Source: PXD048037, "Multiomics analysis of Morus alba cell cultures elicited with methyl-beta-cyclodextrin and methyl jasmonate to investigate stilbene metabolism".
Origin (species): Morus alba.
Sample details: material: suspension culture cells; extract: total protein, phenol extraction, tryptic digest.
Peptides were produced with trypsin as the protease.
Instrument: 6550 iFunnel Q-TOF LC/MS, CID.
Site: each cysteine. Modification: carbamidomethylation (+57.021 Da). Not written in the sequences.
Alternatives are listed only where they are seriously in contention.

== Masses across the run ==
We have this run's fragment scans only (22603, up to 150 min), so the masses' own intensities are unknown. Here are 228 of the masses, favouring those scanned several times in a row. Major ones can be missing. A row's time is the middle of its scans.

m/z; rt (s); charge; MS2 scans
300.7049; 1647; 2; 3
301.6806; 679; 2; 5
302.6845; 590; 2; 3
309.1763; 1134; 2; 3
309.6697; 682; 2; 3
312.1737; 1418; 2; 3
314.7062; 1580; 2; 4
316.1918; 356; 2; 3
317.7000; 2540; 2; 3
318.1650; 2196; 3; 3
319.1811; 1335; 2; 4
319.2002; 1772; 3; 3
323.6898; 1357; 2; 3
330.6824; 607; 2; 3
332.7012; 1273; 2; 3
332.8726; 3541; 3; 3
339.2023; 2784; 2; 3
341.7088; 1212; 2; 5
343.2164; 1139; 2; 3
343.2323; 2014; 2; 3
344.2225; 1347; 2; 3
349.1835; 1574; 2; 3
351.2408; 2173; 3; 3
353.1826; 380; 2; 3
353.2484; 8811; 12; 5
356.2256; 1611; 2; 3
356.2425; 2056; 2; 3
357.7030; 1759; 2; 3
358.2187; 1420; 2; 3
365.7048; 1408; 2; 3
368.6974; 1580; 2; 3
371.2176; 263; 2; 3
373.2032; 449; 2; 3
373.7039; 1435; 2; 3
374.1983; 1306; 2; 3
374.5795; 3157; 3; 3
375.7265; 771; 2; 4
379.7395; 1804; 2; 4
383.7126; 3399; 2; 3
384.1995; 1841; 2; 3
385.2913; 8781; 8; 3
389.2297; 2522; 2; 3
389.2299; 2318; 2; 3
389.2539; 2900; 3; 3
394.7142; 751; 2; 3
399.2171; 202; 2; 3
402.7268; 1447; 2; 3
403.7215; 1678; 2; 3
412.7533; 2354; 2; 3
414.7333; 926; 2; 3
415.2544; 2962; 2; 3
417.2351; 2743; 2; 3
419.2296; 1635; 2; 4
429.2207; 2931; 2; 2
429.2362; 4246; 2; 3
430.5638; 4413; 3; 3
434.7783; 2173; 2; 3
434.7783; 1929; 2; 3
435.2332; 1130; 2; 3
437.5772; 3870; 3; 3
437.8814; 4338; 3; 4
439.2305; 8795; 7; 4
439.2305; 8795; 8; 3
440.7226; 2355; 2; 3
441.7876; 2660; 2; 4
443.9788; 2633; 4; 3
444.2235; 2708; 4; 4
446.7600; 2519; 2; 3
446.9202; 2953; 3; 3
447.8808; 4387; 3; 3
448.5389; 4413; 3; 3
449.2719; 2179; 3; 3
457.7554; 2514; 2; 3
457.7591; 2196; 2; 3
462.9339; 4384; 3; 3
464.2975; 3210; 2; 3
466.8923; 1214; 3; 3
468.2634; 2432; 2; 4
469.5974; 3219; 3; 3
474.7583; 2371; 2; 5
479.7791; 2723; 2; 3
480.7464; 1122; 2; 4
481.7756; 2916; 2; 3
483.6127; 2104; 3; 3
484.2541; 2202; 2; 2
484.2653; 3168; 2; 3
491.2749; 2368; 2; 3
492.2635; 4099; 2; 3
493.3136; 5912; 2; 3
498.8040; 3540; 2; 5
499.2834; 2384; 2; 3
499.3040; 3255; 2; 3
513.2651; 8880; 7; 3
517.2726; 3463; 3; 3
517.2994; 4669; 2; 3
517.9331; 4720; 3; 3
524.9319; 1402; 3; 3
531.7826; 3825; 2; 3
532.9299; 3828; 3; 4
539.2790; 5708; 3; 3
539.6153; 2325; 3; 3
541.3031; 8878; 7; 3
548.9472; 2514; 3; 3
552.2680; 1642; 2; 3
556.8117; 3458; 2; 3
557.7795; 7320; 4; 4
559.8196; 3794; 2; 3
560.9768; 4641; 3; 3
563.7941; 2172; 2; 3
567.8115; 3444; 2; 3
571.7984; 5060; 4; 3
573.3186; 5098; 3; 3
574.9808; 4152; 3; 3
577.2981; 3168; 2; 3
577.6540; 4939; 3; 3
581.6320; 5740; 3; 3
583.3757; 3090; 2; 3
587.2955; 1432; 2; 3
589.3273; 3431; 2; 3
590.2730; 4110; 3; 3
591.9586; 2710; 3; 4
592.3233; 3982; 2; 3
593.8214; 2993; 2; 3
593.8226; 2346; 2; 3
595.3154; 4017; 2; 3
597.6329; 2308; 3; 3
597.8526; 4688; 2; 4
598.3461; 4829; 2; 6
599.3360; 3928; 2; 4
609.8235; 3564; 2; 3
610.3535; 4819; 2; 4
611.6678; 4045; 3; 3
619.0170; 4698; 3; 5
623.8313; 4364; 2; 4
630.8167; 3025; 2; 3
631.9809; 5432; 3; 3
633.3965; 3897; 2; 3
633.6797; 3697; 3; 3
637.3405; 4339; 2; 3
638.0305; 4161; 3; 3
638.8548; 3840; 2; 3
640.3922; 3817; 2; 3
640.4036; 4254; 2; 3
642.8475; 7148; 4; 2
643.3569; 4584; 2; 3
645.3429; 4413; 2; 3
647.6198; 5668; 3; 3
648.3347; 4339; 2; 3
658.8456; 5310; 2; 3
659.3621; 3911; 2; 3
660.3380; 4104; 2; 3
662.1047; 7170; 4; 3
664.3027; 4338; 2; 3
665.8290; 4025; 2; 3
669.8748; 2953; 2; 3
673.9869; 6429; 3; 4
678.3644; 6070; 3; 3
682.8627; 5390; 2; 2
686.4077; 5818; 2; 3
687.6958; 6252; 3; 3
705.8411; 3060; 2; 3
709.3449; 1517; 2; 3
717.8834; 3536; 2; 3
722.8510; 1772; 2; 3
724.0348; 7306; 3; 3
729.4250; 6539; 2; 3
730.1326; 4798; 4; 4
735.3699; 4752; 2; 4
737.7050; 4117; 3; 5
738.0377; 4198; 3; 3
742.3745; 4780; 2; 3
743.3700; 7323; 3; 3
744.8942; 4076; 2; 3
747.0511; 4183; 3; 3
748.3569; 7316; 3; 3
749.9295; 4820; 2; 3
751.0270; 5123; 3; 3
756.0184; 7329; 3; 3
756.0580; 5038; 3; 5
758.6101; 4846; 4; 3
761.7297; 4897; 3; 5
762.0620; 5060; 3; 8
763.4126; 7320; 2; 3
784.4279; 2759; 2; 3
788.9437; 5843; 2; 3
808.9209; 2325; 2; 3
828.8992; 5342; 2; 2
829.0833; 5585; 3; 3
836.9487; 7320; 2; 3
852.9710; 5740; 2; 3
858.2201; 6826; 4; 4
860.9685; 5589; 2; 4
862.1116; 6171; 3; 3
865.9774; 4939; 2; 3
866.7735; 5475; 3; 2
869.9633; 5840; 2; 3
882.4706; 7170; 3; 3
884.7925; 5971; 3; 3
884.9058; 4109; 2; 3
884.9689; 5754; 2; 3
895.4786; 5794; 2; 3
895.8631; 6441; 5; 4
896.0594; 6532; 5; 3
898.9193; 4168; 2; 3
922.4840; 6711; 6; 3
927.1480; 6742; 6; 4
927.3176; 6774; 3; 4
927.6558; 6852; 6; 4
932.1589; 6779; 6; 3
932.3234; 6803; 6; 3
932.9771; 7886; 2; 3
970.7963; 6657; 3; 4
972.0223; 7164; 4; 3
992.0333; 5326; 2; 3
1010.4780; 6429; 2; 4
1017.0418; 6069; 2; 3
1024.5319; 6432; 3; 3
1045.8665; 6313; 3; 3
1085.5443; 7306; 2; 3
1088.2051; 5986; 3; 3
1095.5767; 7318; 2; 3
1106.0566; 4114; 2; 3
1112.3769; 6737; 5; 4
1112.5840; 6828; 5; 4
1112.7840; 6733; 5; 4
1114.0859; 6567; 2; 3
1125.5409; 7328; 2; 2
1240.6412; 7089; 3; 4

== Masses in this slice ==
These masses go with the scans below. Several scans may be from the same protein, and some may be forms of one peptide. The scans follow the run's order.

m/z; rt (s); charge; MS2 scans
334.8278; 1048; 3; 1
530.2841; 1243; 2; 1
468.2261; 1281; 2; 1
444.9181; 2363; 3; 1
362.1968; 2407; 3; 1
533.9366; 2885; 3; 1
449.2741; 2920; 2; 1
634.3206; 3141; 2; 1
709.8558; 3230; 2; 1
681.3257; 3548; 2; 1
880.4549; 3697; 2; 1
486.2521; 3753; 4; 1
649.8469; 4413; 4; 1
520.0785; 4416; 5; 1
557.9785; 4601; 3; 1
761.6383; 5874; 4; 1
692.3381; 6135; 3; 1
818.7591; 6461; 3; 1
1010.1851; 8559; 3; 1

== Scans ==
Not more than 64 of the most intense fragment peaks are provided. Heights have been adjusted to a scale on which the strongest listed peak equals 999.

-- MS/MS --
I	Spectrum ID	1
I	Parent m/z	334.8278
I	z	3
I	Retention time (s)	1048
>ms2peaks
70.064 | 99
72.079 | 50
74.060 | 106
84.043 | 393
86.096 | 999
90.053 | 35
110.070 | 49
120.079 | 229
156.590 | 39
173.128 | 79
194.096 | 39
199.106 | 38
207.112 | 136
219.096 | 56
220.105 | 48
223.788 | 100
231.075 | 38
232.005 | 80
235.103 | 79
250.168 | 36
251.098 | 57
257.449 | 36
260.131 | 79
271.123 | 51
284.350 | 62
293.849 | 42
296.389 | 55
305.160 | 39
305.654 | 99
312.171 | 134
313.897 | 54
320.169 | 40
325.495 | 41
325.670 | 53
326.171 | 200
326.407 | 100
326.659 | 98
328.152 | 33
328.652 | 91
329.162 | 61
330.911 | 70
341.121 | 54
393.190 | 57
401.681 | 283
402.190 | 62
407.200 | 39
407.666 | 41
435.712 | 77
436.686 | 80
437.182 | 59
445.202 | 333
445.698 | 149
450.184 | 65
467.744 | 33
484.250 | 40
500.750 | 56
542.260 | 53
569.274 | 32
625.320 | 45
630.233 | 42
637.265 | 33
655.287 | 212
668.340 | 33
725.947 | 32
Ranking: {"LSFNNDHR": "90%"}
Protein: Outer envelope pore protein 37 (L484_020346, W9RFB9, Morus notabilis)
Ion assignments: 156.590 y2²⁺, 271.123 y4²⁺, 655.287 y5, 328.152 y5²⁺, 401.681 y6²⁺, 445.202 y7²⁺, 436.686 y7-NH3²⁺, 173.128 a2, 86.096 immonium L/I, 110.070 immonium H, 120.079 immonium F

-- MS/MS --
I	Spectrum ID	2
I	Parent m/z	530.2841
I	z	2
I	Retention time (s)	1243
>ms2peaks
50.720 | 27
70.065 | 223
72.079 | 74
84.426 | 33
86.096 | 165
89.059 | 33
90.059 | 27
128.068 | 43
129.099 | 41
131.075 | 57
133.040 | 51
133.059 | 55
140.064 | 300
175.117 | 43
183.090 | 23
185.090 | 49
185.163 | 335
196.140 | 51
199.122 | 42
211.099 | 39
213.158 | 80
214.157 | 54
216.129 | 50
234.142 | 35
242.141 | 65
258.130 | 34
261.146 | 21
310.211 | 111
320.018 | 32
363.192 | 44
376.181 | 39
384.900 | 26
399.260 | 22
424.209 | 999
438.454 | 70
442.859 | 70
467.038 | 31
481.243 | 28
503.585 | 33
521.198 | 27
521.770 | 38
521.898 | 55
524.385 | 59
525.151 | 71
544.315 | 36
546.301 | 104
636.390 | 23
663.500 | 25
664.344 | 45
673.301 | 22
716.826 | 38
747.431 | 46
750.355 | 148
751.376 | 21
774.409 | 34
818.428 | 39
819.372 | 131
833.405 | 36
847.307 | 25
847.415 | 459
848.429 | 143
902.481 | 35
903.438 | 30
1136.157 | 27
Ranking: {"LVPSASAAESK": "65%", "none of these": "35%"}
Protein: a variant or close relative of 14-3-3 protein 4 (L484_008661, W9RXJ7, Morus notabilis), if the peptide is right
Ion assignments: 234.142 y2, 363.192 y3, 750.355 y8, 847.415 y9, 424.209 y9²⁺, 213.158 b2, 310.211 b3, 216.129 y2-H2O, 185.163 a2, 521.770 parent-NH3²⁺, 185.090 int. PS, 70.065 immonium P, 72.079 immonium V, 86.096 immonium L/I

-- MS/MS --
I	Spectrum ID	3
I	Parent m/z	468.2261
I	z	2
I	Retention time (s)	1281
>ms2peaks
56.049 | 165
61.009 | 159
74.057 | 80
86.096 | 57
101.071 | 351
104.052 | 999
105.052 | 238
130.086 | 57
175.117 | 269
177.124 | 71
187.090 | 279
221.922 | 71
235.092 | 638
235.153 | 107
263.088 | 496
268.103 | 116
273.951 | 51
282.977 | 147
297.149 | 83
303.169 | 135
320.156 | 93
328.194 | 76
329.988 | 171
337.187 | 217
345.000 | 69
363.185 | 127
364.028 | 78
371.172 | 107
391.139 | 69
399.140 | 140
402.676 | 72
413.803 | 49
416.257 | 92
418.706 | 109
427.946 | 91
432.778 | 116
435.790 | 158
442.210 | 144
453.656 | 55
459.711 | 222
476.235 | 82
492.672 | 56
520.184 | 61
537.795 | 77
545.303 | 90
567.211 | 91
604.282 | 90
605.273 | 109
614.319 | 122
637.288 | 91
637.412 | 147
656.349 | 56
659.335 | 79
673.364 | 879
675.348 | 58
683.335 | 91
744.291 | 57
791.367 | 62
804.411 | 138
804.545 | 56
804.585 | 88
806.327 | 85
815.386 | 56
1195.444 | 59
Ranking: {"MMQEIQR": "95%"}
Protein: Heat shock protein STI (L484_019004, W9R4M6, Morus notabilis)
Ion assignments: 175.117 y1, 416.257 y3, 545.303 y4, 673.364 y5, 337.187 y5²⁺, 804.411 y6, 263.088 b2, 520.184 b4, 656.349 y5-NH3, 744.291 b6-NH3, 235.092 a2, 459.711 parent-NH3²⁺, 86.096 immonium L/I, 101.071 immonium Q, 104.052 immonium M

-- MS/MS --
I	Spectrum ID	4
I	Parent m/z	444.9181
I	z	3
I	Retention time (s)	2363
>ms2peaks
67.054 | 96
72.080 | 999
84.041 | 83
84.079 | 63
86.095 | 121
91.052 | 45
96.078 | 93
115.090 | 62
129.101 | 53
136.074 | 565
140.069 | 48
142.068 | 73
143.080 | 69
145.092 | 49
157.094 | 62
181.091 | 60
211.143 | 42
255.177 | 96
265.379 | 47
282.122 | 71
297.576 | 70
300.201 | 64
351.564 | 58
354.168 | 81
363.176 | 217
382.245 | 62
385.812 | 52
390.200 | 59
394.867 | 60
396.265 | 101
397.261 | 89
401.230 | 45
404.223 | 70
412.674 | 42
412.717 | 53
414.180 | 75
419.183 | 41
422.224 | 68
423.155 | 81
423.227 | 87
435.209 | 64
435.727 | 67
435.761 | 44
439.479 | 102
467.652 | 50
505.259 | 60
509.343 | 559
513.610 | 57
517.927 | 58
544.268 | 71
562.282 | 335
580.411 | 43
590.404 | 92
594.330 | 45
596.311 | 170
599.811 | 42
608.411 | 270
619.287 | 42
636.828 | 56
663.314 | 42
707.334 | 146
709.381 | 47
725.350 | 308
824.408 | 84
Ranking: {"KGPLIVYGTEGAK": "90%"}
Protein: 60S ribosomal protein L4 (L484_003849, W9S2S7, Morus notabilis)
Ion assignments: 505.259 y5, 562.282 y6, 725.350 y7, 363.176 y7²⁺, 824.408 y8, 412.717 y8²⁺, 396.265 b4, 509.343 b5, 255.177 b5²⁺, 608.411 b6, 129.101 y1-H2O, 544.268 y6-H2O, 707.334 y7-H2O, 354.168 y7-H2O²⁺, 594.330 y12-NH3²⁺, 590.404 b6-H2O, 211.143 int. PL, 72.080 immonium V, 84.079 immonium K-NH3, 86.095 immonium L/I, 136.074 immonium Y

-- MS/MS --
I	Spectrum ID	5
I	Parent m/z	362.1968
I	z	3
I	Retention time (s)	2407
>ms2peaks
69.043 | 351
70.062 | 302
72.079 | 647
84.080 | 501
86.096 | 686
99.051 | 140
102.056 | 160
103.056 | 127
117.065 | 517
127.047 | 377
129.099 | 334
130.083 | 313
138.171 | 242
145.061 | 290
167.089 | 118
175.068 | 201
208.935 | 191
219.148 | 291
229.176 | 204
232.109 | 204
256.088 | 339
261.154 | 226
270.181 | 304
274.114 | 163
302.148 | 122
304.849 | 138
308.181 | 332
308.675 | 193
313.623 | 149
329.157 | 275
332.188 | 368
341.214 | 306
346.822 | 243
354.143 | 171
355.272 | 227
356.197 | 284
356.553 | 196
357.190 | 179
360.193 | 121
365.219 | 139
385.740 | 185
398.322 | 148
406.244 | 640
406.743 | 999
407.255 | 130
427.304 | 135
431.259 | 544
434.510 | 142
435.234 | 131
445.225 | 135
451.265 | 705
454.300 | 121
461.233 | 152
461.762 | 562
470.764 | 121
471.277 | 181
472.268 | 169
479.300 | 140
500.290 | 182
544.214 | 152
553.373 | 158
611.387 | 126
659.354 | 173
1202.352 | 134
Ranking: {"GSEPVHLFAK": "90%"}
Protein: Histone deacetylase HDT1 (L484_003565, W9RRE3, Morus notabilis)
Ion assignments: 365.219 y3, 308.181 y5²⁺, 406.244 y7²⁺, 470.764 y8²⁺, 145.061 b2, 461.762 y8-H2O²⁺, 117.065 a2, 356.197 parent-H2O³⁺, 72.079 immonium V, 84.080 immonium K-NH3, 86.096 immonium L/I, 102.056 immonium E

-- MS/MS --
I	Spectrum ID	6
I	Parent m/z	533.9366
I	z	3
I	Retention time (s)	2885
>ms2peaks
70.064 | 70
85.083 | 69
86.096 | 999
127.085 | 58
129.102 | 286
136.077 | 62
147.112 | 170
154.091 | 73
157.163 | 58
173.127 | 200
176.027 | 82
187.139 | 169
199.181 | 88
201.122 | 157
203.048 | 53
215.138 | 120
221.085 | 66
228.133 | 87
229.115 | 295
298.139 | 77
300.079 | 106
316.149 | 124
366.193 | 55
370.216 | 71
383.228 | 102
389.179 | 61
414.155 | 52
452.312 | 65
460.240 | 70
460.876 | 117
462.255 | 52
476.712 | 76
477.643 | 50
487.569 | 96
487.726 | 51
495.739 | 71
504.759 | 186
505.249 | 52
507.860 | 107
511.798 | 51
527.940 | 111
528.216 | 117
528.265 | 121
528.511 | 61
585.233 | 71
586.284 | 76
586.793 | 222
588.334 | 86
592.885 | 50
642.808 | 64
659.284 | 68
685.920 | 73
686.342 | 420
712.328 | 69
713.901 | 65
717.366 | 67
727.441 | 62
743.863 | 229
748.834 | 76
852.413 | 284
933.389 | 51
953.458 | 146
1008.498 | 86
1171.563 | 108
Ranking: {"LDSIYGSFEKPSEK": "99%"}
Protein: 60S ribosomal protein L4 (L484_003849, W9S2S7, Morus notabilis)
Ion assignments: 147.112 y1, 460.240 y4, 588.334 y5, 717.366 y6, 1008.498 y9, 504.759 y9²⁺, 1171.563 y10, 586.284 y10²⁺, 686.342 y12²⁺, 743.863 y13²⁺, 229.115 b2, 316.149 b3, 129.102 y1-H2O, 298.139 b3-H2O, 201.122 a2, 528.265 parent-NH3³⁺, 70.064 immonium P, 86.096 immonium L/I, 136.077 immonium Y

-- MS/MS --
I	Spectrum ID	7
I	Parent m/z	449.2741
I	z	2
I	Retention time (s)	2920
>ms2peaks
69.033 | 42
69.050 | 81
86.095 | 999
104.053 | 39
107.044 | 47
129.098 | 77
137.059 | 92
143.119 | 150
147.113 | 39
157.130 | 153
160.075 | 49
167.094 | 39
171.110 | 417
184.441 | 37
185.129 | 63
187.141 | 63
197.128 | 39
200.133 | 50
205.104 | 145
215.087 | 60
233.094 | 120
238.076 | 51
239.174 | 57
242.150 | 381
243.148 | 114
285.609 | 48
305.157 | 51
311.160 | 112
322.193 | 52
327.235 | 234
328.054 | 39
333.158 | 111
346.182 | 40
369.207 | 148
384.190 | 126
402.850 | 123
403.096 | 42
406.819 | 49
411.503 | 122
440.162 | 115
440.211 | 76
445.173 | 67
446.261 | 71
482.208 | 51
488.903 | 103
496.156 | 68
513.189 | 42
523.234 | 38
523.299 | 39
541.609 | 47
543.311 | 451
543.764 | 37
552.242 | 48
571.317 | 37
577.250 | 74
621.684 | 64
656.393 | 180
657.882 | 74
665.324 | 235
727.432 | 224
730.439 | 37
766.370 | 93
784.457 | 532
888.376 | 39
Ranking: {"LGALPEGLK": "99%"}
Protein: Heat shock protein STI (L484_019004, W9R4M6, Morus notabilis)
Ion assignments: 147.113 y1, 446.261 y4, 543.311 y5, 656.393 y6, 727.432 y7, 784.457 y8, 171.110 b2, 242.150 b3, 143.119 a2, 185.129 int. AL, 86.095 immonium L/I

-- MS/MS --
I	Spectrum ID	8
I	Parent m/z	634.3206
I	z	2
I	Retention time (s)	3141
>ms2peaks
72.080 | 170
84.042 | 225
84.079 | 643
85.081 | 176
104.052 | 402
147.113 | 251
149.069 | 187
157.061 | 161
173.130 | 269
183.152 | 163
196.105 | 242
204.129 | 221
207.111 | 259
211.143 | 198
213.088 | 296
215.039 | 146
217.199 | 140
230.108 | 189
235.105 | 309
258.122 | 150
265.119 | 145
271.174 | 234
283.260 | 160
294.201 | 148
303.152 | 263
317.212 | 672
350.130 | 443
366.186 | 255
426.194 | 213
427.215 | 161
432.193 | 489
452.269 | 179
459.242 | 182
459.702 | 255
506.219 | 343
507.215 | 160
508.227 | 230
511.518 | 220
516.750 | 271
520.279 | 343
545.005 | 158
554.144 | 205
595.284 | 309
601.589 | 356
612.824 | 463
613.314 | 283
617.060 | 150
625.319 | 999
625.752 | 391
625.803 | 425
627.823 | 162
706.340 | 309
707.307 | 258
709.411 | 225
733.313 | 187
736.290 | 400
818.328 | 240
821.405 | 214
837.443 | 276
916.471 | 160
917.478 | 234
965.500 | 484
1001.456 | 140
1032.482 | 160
Ranking: {"MK[+43.0058]ETAEAFLGK": "70%", "[+43.0058]-MKETAEAFLGK": "20%"}
These differ only in where the modification sits.
Protein: Luminal-binding protein 5 (L484_007819, W9RWI9, Morus notabilis)
Ion assignments (first sequence): 147.113 y1, 317.212 y3, 965.500 y9, 303.152 b2, 432.193 b3, 733.313 b6, 625.319 parent-H2O²⁺, 625.803 parent-NH3²⁺, 104.052 immonium M

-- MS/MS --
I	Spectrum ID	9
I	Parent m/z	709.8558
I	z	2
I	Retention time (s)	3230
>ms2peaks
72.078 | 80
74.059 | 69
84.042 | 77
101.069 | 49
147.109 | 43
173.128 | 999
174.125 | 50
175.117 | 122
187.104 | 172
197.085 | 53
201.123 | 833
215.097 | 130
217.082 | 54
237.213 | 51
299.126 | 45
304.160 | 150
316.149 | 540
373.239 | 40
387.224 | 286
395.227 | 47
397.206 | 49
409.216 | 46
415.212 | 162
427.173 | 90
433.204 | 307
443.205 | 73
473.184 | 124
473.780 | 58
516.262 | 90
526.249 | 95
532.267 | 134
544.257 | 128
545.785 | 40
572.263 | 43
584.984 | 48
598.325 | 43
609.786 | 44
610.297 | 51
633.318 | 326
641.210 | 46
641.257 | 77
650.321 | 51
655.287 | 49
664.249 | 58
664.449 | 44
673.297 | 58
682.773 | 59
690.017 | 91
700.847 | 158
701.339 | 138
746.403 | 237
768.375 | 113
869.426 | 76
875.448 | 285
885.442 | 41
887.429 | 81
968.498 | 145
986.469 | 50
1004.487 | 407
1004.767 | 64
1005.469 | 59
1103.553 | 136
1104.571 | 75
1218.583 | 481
Ranking: {"TVDVEELTVEER": "99%"}
Protein: 14-3-3 protein 4 (L484_008661, W9RXJ7, Morus notabilis)
Ion assignments: 175.117 y1, 304.160 y2, 433.204 y3, 532.267 y4, 633.318 y5, 746.403 y6, 875.448 y7, 1004.487 y8, 1103.553 y9, 1218.583 y10, 609.786 y10²⁺, 201.123 b2, 316.149 b3, 415.212 b4, 544.257 b5, 673.297 b6, 887.429 b8, 986.469 y8-H2O, 650.321 y11-H2O²⁺, 397.206 b4-H2O, 526.249 b5-H2O, 655.287 b6-H2O, 768.375 b7-H2O, 869.426 b8-H2O, 968.498 b9-H2O, 74.059 a1, 173.128 a2, 387.224 a4, 516.262 a5, 700.847 parent-H2O²⁺, 701.339 parent-NH3²⁺, 473.184 int. DVEE, 72.078 immonium V

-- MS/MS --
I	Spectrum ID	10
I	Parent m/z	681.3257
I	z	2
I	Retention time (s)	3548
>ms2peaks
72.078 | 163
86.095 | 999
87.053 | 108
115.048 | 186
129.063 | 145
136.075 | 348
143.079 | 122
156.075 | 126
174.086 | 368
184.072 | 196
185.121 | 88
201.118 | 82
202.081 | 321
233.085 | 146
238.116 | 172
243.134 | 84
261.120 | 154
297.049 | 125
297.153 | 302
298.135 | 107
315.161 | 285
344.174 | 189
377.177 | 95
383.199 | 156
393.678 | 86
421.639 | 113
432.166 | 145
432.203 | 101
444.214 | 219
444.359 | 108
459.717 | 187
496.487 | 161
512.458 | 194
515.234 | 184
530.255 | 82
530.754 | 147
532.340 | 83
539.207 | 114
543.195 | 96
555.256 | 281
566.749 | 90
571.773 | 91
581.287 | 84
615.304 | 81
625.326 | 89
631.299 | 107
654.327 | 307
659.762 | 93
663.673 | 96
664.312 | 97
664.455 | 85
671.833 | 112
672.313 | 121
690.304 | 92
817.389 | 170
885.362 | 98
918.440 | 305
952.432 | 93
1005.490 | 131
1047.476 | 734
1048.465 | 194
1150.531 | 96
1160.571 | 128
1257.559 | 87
Ranking: {"NSLETYVYNMK": "99%"}
Protein: Luminal-binding protein 5 (L484_007819, W9RWI9, Morus notabilis)
Ion assignments: 555.256 y4, 654.327 y5, 817.389 y6, 918.440 y7, 459.717 y7²⁺, 1047.476 y8, 1160.571 y9, 202.081 b2, 315.161 b3, 444.214 b4, 515.234 y8-H2O²⁺, 571.773 y9-H2O²⁺, 615.304 y10-H2O²⁺, 184.072 b2-H2O, 297.153 b3-H2O, 298.135 b3-NH3, 690.304 b6-H2O, 952.432 b8-H2O, 174.086 a2, 672.313 parent-H2O²⁺, 243.134 int. LE, 72.078 immonium V, 86.095 immonium L/I, 136.075 immonium Y

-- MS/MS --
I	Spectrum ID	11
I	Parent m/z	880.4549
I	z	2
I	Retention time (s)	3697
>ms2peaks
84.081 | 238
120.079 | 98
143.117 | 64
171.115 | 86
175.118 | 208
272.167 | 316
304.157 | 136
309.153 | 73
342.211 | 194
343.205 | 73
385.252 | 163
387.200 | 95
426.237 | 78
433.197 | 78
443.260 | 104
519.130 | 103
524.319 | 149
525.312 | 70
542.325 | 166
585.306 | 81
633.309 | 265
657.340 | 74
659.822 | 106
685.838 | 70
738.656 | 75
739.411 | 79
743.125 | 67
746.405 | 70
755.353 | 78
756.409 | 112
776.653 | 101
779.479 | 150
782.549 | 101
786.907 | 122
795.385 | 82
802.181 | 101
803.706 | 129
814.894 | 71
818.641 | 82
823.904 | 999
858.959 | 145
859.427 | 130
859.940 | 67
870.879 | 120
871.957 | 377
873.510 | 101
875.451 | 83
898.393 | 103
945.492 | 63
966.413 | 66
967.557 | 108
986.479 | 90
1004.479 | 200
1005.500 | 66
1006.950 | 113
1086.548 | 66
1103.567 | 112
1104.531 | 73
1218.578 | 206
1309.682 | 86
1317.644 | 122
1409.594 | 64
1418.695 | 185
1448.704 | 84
Against scan 9, this peptide measures about 341.20 Da heavier. Recurring here: scan 9's y2, y3, y5, y6, y7, y8, y9 and y10. Shifted by that mass: that scan's b2 to 542.325 (b5 here), b3 to 657.340 (b6 here), b4 to 756.409 (b7 here).
Ranking: {"VAK[+43.0058]TVDVEELTVEER": "70%", "[+43.0058]-VAKTVDVEELTVEER": "20%"}
These differ only in where the modification sits.
Protein: 14-3-3 protein 4 (L484_008661, W9RXJ7, Morus notabilis)
Ion assignments (first sequence): 175.118 y1, 304.157 y2, 433.197 y3, 633.309 y5, 746.405 y6, 875.451 y7, 1004.479 y8, 1103.567 y9, 1218.578 y10, 1317.644 y11, 1418.695 y12, 795.385 y13²⁺, 171.115 b2, 342.211 b3, 443.260 b4, 542.325 b5, 657.340 b6, 756.409 b7, 986.479 y8-H2O, 1086.548 y9-NH3, 426.237 b4-NH3, 524.319 b5-H2O, 525.312 b5-NH3, 739.411 b7-NH3, 1309.682 b12-H2O, 143.117 a2, 871.957 parent-NH3²⁺

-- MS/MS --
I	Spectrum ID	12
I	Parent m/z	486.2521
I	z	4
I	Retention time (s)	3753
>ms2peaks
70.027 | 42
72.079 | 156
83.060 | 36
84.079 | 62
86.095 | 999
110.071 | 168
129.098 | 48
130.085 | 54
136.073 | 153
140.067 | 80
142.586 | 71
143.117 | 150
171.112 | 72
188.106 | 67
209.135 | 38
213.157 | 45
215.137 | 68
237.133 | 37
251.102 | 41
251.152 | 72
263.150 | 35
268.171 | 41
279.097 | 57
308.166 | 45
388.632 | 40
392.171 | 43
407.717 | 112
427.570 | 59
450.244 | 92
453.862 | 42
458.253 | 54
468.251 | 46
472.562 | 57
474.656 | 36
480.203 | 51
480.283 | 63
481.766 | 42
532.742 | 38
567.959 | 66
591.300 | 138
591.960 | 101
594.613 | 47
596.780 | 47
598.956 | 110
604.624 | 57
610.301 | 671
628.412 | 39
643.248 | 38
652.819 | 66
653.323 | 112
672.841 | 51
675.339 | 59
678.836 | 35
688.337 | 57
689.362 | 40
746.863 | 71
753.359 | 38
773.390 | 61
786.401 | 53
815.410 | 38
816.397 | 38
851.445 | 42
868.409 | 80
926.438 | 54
Ranking: {"LGAAHLGLGHFDDAVSAYK": "90%"}
Protein: Heat shock protein STI (L484_019004, W9R4M6, Morus notabilis)
Ion assignments: 468.251 y4, 868.409 y8, 746.863 y14²⁺, 815.410 y15²⁺, 591.300 y17³⁺, 610.301 y18³⁺, 171.112 b2, 450.244 b5, 652.819 b13²⁺, 688.337 b14²⁺, 130.085 y1-NH3, 143.117 a2, 72.079 immonium V, 84.079 immonium K-NH3, 86.095 immonium L/I, 110.071 immonium H, 136.073 immonium Y

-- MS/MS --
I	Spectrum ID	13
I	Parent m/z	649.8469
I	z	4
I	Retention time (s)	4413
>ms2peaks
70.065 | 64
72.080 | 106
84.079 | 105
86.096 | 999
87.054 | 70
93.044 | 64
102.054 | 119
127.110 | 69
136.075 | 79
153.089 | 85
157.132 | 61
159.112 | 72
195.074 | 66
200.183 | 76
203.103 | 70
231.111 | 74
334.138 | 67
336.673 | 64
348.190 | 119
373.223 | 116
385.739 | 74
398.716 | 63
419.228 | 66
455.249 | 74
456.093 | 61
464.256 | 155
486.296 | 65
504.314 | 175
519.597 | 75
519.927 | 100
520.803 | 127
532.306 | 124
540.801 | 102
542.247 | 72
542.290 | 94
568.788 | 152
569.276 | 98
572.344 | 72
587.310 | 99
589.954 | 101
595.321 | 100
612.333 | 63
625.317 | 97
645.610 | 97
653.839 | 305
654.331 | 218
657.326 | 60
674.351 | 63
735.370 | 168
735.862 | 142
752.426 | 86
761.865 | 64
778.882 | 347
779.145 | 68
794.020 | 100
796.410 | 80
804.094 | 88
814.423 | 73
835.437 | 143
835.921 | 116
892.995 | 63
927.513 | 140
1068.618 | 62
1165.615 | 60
Ranking: {"ILKDDQTLLSYGLAADHTVHMVR": "90%"}
Protein: Ubiquilin-1 (L484_006581, W9S8S6, Morus notabilis)
Ion assignments: 542.290 y4, 568.788 y10²⁺, 625.317 y11²⁺, 653.839 y12²⁺, 735.370 y13²⁺, 778.882 y14²⁺, 519.597 y14³⁺, 835.437 y15²⁺, 814.423 b7, 927.513 b8, 464.256 b8²⁺, 520.803 b9²⁺, 674.351 b12²⁺, 348.190 b6-H2O²⁺, 796.410 b7-H2O, 398.716 b7-H2O²⁺, 455.249 b8-H2O²⁺, 72.080 immonium V, 86.096 immonium L/I, 136.075 immonium Y, 519.927 y14³⁺+i

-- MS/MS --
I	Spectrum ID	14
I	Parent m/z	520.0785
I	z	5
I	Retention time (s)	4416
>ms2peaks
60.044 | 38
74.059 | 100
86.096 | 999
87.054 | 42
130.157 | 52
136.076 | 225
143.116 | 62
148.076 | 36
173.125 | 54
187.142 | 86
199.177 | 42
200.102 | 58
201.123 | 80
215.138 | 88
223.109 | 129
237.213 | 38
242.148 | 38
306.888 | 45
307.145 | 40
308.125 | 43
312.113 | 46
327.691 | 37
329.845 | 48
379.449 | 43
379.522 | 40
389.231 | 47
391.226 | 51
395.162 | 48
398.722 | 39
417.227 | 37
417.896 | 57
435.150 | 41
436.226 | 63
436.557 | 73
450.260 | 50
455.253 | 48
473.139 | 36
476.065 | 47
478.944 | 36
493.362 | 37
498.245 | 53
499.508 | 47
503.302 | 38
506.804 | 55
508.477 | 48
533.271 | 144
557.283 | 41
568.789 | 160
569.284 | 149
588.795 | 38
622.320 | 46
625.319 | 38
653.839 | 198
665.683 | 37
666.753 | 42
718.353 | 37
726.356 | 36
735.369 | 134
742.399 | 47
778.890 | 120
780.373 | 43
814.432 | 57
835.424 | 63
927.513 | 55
The same neutral mass as scan 13, at another charge and at about the same time. The peaks in common include that scan's b7, b8, y10²⁺, y11²⁺, y12²⁺, y13²⁺, y14²⁺ and y15²⁺.
Ranking: {"ILKDDQTLLSYGLAADHTVHMVR": "90%"}
Protein: Ubiquilin-1 (L484_006581, W9S8S6, Morus notabilis)
Ion assignments: 742.399 y6, 533.271 y9²⁺, 568.789 y10²⁺, 379.522 y10³⁺, 625.319 y11²⁺, 417.227 y11³⁺, 653.839 y12²⁺, 436.226 y12³⁺, 735.369 y13²⁺, 778.890 y14²⁺, 835.424 y15²⁺, 557.283 y15³⁺, 814.432 b7, 927.513 b8, 726.356 y13-H2O²⁺, 455.253 b8-H2O²⁺, 199.177 a2, 187.142 int. TL-CO, 201.123 int. LS, 215.138 int. TL, 242.148 int. GLA, 308.125 int. SYG, 60.044 immonium S, 74.059 immonium T, 86.096 immonium L/I, 136.076 immonium Y, 436.557 y12³⁺+i

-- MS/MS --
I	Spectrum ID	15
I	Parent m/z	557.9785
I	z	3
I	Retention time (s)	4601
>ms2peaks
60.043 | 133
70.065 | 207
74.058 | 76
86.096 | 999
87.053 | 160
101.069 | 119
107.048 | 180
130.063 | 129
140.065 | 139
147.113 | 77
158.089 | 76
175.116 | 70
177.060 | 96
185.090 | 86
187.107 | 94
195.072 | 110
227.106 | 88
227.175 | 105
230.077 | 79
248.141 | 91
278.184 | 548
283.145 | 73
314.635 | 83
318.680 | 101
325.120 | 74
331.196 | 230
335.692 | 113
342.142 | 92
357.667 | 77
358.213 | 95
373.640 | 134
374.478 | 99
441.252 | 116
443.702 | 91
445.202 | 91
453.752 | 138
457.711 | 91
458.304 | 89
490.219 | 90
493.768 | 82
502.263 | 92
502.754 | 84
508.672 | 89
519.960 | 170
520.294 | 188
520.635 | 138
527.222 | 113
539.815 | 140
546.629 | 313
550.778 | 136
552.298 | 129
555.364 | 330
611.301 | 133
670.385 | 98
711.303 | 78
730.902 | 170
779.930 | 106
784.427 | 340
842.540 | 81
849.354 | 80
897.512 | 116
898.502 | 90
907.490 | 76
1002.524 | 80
Ranking: {"NPELAHILNDPGILR": "99%"}
Protein: Ubiquilin-1 (L484_006581, W9S8S6, Morus notabilis)
Ion assignments: 175.116 y1, 458.304 y4, 555.364 y5, 278.184 y5²⁺, 670.385 y6, 335.692 y6²⁺, 784.427 y7, 897.512 y8, 730.902 y13²⁺, 519.960 y14³⁺, 1002.524 b9, 158.089 y1-NH3, 195.072 b2-NH3, 550.778 b10-NH3²⁺, 87.053 a1, 552.298 parent-NH3³⁺, 70.065 immonium P, 86.096 immonium L/I, 520.294 y14³⁺+i

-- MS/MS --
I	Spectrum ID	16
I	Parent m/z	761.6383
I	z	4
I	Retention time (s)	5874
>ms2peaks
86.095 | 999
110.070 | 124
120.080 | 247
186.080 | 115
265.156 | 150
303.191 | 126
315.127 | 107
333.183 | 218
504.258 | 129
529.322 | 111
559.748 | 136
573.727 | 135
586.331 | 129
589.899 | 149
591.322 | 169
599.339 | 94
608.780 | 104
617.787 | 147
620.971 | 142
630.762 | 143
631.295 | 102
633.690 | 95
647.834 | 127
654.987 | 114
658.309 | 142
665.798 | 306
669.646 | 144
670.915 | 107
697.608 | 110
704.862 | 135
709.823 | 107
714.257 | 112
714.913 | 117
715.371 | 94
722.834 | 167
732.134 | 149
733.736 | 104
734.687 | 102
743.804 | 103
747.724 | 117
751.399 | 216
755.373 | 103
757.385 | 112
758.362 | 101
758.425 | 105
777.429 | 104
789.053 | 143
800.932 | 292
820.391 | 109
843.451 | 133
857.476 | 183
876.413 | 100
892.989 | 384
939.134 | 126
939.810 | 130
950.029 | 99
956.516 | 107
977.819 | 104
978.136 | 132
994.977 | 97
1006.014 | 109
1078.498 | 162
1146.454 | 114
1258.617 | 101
Ranking: {"IDMGCHIDGFIAIVAHTHVLQEGPVTGR": "90%"}
Protein: ERBB-3 BINDING PROTEIN 1 (L484_012024, W9R290, Morus notabilis)
Ion assignments: 333.183 y3, 265.156 y5²⁺, 586.331 y6, 715.371 y7, 956.516 y9, 751.399 y14²⁺, 800.932 y15²⁺, 857.476 y16²⁺, 892.989 y17²⁺, 777.429 y22³⁺, 939.134 y26³⁺, 714.257 b6, 1146.454 b10, 665.798 b12²⁺, 994.977 b18²⁺, 757.385 parent-NH3⁴⁺, 315.127 int. QEG, 86.095 immonium L/I, 110.070 immonium H, 120.080 immonium F

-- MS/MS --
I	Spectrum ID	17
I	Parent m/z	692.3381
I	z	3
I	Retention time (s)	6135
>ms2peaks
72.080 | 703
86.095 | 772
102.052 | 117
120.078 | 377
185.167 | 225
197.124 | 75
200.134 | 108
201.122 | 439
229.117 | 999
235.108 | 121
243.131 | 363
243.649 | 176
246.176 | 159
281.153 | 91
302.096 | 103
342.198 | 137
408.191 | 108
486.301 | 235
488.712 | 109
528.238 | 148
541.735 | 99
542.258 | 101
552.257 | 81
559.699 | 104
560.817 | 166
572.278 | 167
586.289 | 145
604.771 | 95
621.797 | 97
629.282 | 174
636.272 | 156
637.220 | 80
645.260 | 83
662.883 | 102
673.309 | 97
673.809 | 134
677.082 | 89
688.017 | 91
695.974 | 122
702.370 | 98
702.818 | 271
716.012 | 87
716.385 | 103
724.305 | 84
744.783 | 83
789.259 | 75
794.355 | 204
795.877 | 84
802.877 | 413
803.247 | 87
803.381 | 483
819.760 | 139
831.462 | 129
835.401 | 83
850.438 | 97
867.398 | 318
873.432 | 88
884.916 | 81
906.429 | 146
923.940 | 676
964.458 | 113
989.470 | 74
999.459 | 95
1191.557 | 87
Ranking: {"VEIESLFDGVDFSEPLTR, carrying a sodium ion in place of a proton (+21.982 Da) at an undetermined site": "40%", "none of these": "60%"}
Protein: Luminal-binding protein 5 (L484_007819, W9RWI9, Morus notabilis), if the peptide is right
Ion assignments: 486.301 y4, 243.649 y4²⁺, 702.370 y6, 964.458 y8, 629.282 y11²⁺, 702.818 y12²⁺, 802.877 y14²⁺, 867.398 y15²⁺, 923.940 y16²⁺, 229.117 b2, 342.198 b3, 552.257 y10-NH3²⁺, 794.355 y14-NH3²⁺, 201.122 a2, 235.108 int. FS, 243.131 int. EI, 72.080 immonium V, 86.095 immonium L/I, 120.078 immonium F, 803.381 y14²⁺+i

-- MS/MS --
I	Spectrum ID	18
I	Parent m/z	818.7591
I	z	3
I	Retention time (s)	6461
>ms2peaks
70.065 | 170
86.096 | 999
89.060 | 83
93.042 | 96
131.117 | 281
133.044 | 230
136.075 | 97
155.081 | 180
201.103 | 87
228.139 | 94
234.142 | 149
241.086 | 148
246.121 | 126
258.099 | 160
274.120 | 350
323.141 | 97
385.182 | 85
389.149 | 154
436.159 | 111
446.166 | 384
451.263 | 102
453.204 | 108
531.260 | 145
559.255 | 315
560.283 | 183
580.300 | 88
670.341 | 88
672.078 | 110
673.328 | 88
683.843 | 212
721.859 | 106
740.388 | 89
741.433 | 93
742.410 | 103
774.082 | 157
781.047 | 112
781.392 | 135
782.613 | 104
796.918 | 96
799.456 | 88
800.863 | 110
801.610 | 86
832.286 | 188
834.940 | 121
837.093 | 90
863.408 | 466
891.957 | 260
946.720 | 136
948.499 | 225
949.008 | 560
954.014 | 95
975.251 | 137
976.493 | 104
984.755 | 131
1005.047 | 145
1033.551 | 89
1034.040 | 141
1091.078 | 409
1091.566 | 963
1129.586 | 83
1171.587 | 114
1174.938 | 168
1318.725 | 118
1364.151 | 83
Ranking: {"ICDGILNLLESHLIPSASSAESK": "90%"}
Protein: 14-3-3 protein 4 (L484_008661, W9RXJ7, Morus notabilis)
Ion assignments: 234.142 y2, 863.408 y9, 976.493 y10, 721.859 y14²⁺, 834.940 y16²⁺, 891.957 y17²⁺, 948.499 y18²⁺, 1005.047 y19²⁺, 1033.551 y20²⁺, 1091.078 y21²⁺, 274.120 b2, 389.149 b3, 446.166 b4, 559.255 b5, 531.260 a5, 451.263 int. SHLI, 70.065 immonium P, 86.096 immonium L/I, 133.044 immonium C(cam)

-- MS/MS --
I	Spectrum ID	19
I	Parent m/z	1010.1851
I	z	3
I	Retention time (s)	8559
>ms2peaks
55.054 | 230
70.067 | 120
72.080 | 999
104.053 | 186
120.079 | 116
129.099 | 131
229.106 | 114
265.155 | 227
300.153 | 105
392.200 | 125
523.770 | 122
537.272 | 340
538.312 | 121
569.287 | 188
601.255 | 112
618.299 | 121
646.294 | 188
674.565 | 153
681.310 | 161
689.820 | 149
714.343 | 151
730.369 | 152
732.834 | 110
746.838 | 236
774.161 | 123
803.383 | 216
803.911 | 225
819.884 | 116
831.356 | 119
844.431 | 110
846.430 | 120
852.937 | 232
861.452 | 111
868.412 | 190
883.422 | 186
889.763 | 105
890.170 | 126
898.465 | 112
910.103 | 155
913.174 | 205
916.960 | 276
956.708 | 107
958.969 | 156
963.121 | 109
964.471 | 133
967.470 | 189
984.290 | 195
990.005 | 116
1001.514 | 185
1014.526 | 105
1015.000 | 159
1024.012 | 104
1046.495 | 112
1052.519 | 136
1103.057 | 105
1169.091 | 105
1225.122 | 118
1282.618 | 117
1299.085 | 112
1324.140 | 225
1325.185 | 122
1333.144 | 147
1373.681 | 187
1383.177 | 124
Ranking: {"HLEE[+14.0157]HVSNLMSSNIVQTLGTMLDTVVF": "35%", "HLE[+14.0157]EHVSNLMSSNIVQTLGTMLDTVVF": "35%", "none of these": "30%"}
These differ only in where the modification sits.
Protein: 26S proteasome non-ATPase regulatory subunit 14 (L484_003377, W9R085, Morus notabilis), if the peptide is right
Ion assignments (first sequence): 265.155 y2, 1325.185 y24²⁺, 537.272 b9²⁺, 689.820 b12²⁺, 746.838 b13²⁺, 803.383 b14²⁺, 852.937 b15²⁺, 916.960 b16²⁺, 967.470 b17²⁺, 1024.012 b18²⁺, 1052.519 b19²⁺, 1103.057 b20²⁺, 1225.122 b22²⁺, 1282.618 b23²⁺, 1333.144 b24²⁺, 964.471 y9-H2O, 681.310 b12-NH3²⁺, 958.969 b17-NH3²⁺, 1015.000 b18-H2O²⁺, 1324.140 b24-H2O²⁺, 1373.681 b25-H2O²⁺, 72.080 immonium V, 104.053 immonium M, 120.079 immonium F

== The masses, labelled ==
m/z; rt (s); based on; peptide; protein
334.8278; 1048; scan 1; LSFNNDHR; Outer envelope pore protein 37 (W9RFB9)
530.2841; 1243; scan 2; LVPSASAAESK (uncertain); a variant or close relative of 14-3-3 protein 4 (W9RXJ7), if the peptide is right
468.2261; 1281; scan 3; MMQEIQR; Heat shock protein STI (W9R4M6)
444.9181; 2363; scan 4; KGPLIVYGTEGAK; 60S ribosomal protein L4 (W9S2S7)
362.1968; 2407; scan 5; GSEPVHLFAK; Histone deacetylase HDT1 (W9RRE3)
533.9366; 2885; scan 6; LDSIYGSFEKPSEK; 60S ribosomal protein L4 (W9S2S7)
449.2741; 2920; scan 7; LGALPEGLK; Heat shock protein STI (W9R4M6)
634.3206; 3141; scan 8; MK[+43.0058]ETAEAFLGK (site uncertain); Luminal-binding protein 5 (W9RWI9)
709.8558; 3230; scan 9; TVDVEELTVEER; 14-3-3 protein 4 (W9RXJ7)
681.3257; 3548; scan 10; NSLETYVYNMK; Luminal-binding protein 5 (W9RWI9)
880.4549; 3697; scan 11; VAK[+43.0058]TVDVEELTVEER (site uncertain); 14-3-3 protein 4 (W9RXJ7)
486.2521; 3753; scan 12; LGAAHLGLGHFDDAVSAYK; Heat shock protein STI (W9R4M6)
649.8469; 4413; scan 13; ILKDDQTLLSYGLAADHTVHMVR; Ubiquilin-1 (W9S8S6)
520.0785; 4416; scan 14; ILKDDQTLLSYGLAADHTVHMVR; Ubiquilin-1 (W9S8S6)
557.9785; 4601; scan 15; NPELAHILNDPGILR; Ubiquilin-1 (W9S8S6)
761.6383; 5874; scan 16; IDMGCHIDGFIAIVAHTHVLQEGPVTGR; ERBB-3 BINDING PROTEIN 1 (W9R290)
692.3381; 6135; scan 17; VEIESLFDGVDFSEPLTR with a sodium ion in place of a proton (+21.982 Da) (unlocalised) (only a guess); Luminal-binding protein 5 (W9RWI9), if the peptide is right
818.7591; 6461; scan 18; ICDGILNLLESHLIPSASSAESK; 14-3-3 protein 4 (W9RXJ7)
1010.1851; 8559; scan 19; HLEE[+14.0157]HVSNLMSSNIVQTLGTMLDTVVF (only a guess); 26S proteasome non-ATPase regulatory subunit 14 (W9R085), if the peptide is right

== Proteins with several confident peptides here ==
- Scans 3, 7 and 12: 3 peptides of Heat shock protein STI (L484_019004, W9R4M6, Morus notabilis). These scans cover residues 76-94, 160-166 and 432-440 of its 574 residues.
- Scans 4 and 6: 2 peptides of 60S ribosomal protein L4 (L484_003849, W9S2S7, Morus notabilis). These scans cover residues 211-223 and 267-280 of its 408 residues.
- Scans 8 and 10: 2 peptides of Luminal-binding protein 5 (L484_007819, W9RWI9, Morus notabilis). These scans cover residues 160-170 and 572-582 of its 667 residues. Scan 17 may belong here too.
- Scans 9, 11 and 18: 3 peptides of 14-3-3 protein 4 (L484_008661, W9RXJ7, Morus notabilis). These scans cover residues 133-147 and 201-223 of its 739 residues. Scan 2 may belong here too.
- Scans 13, 14 and 15: 2 peptides of Ubiquilin-1 (L484_006581, W9S8S6, Morus notabilis). These scans cover residues 68-90 and 216-230 of its 553 residues.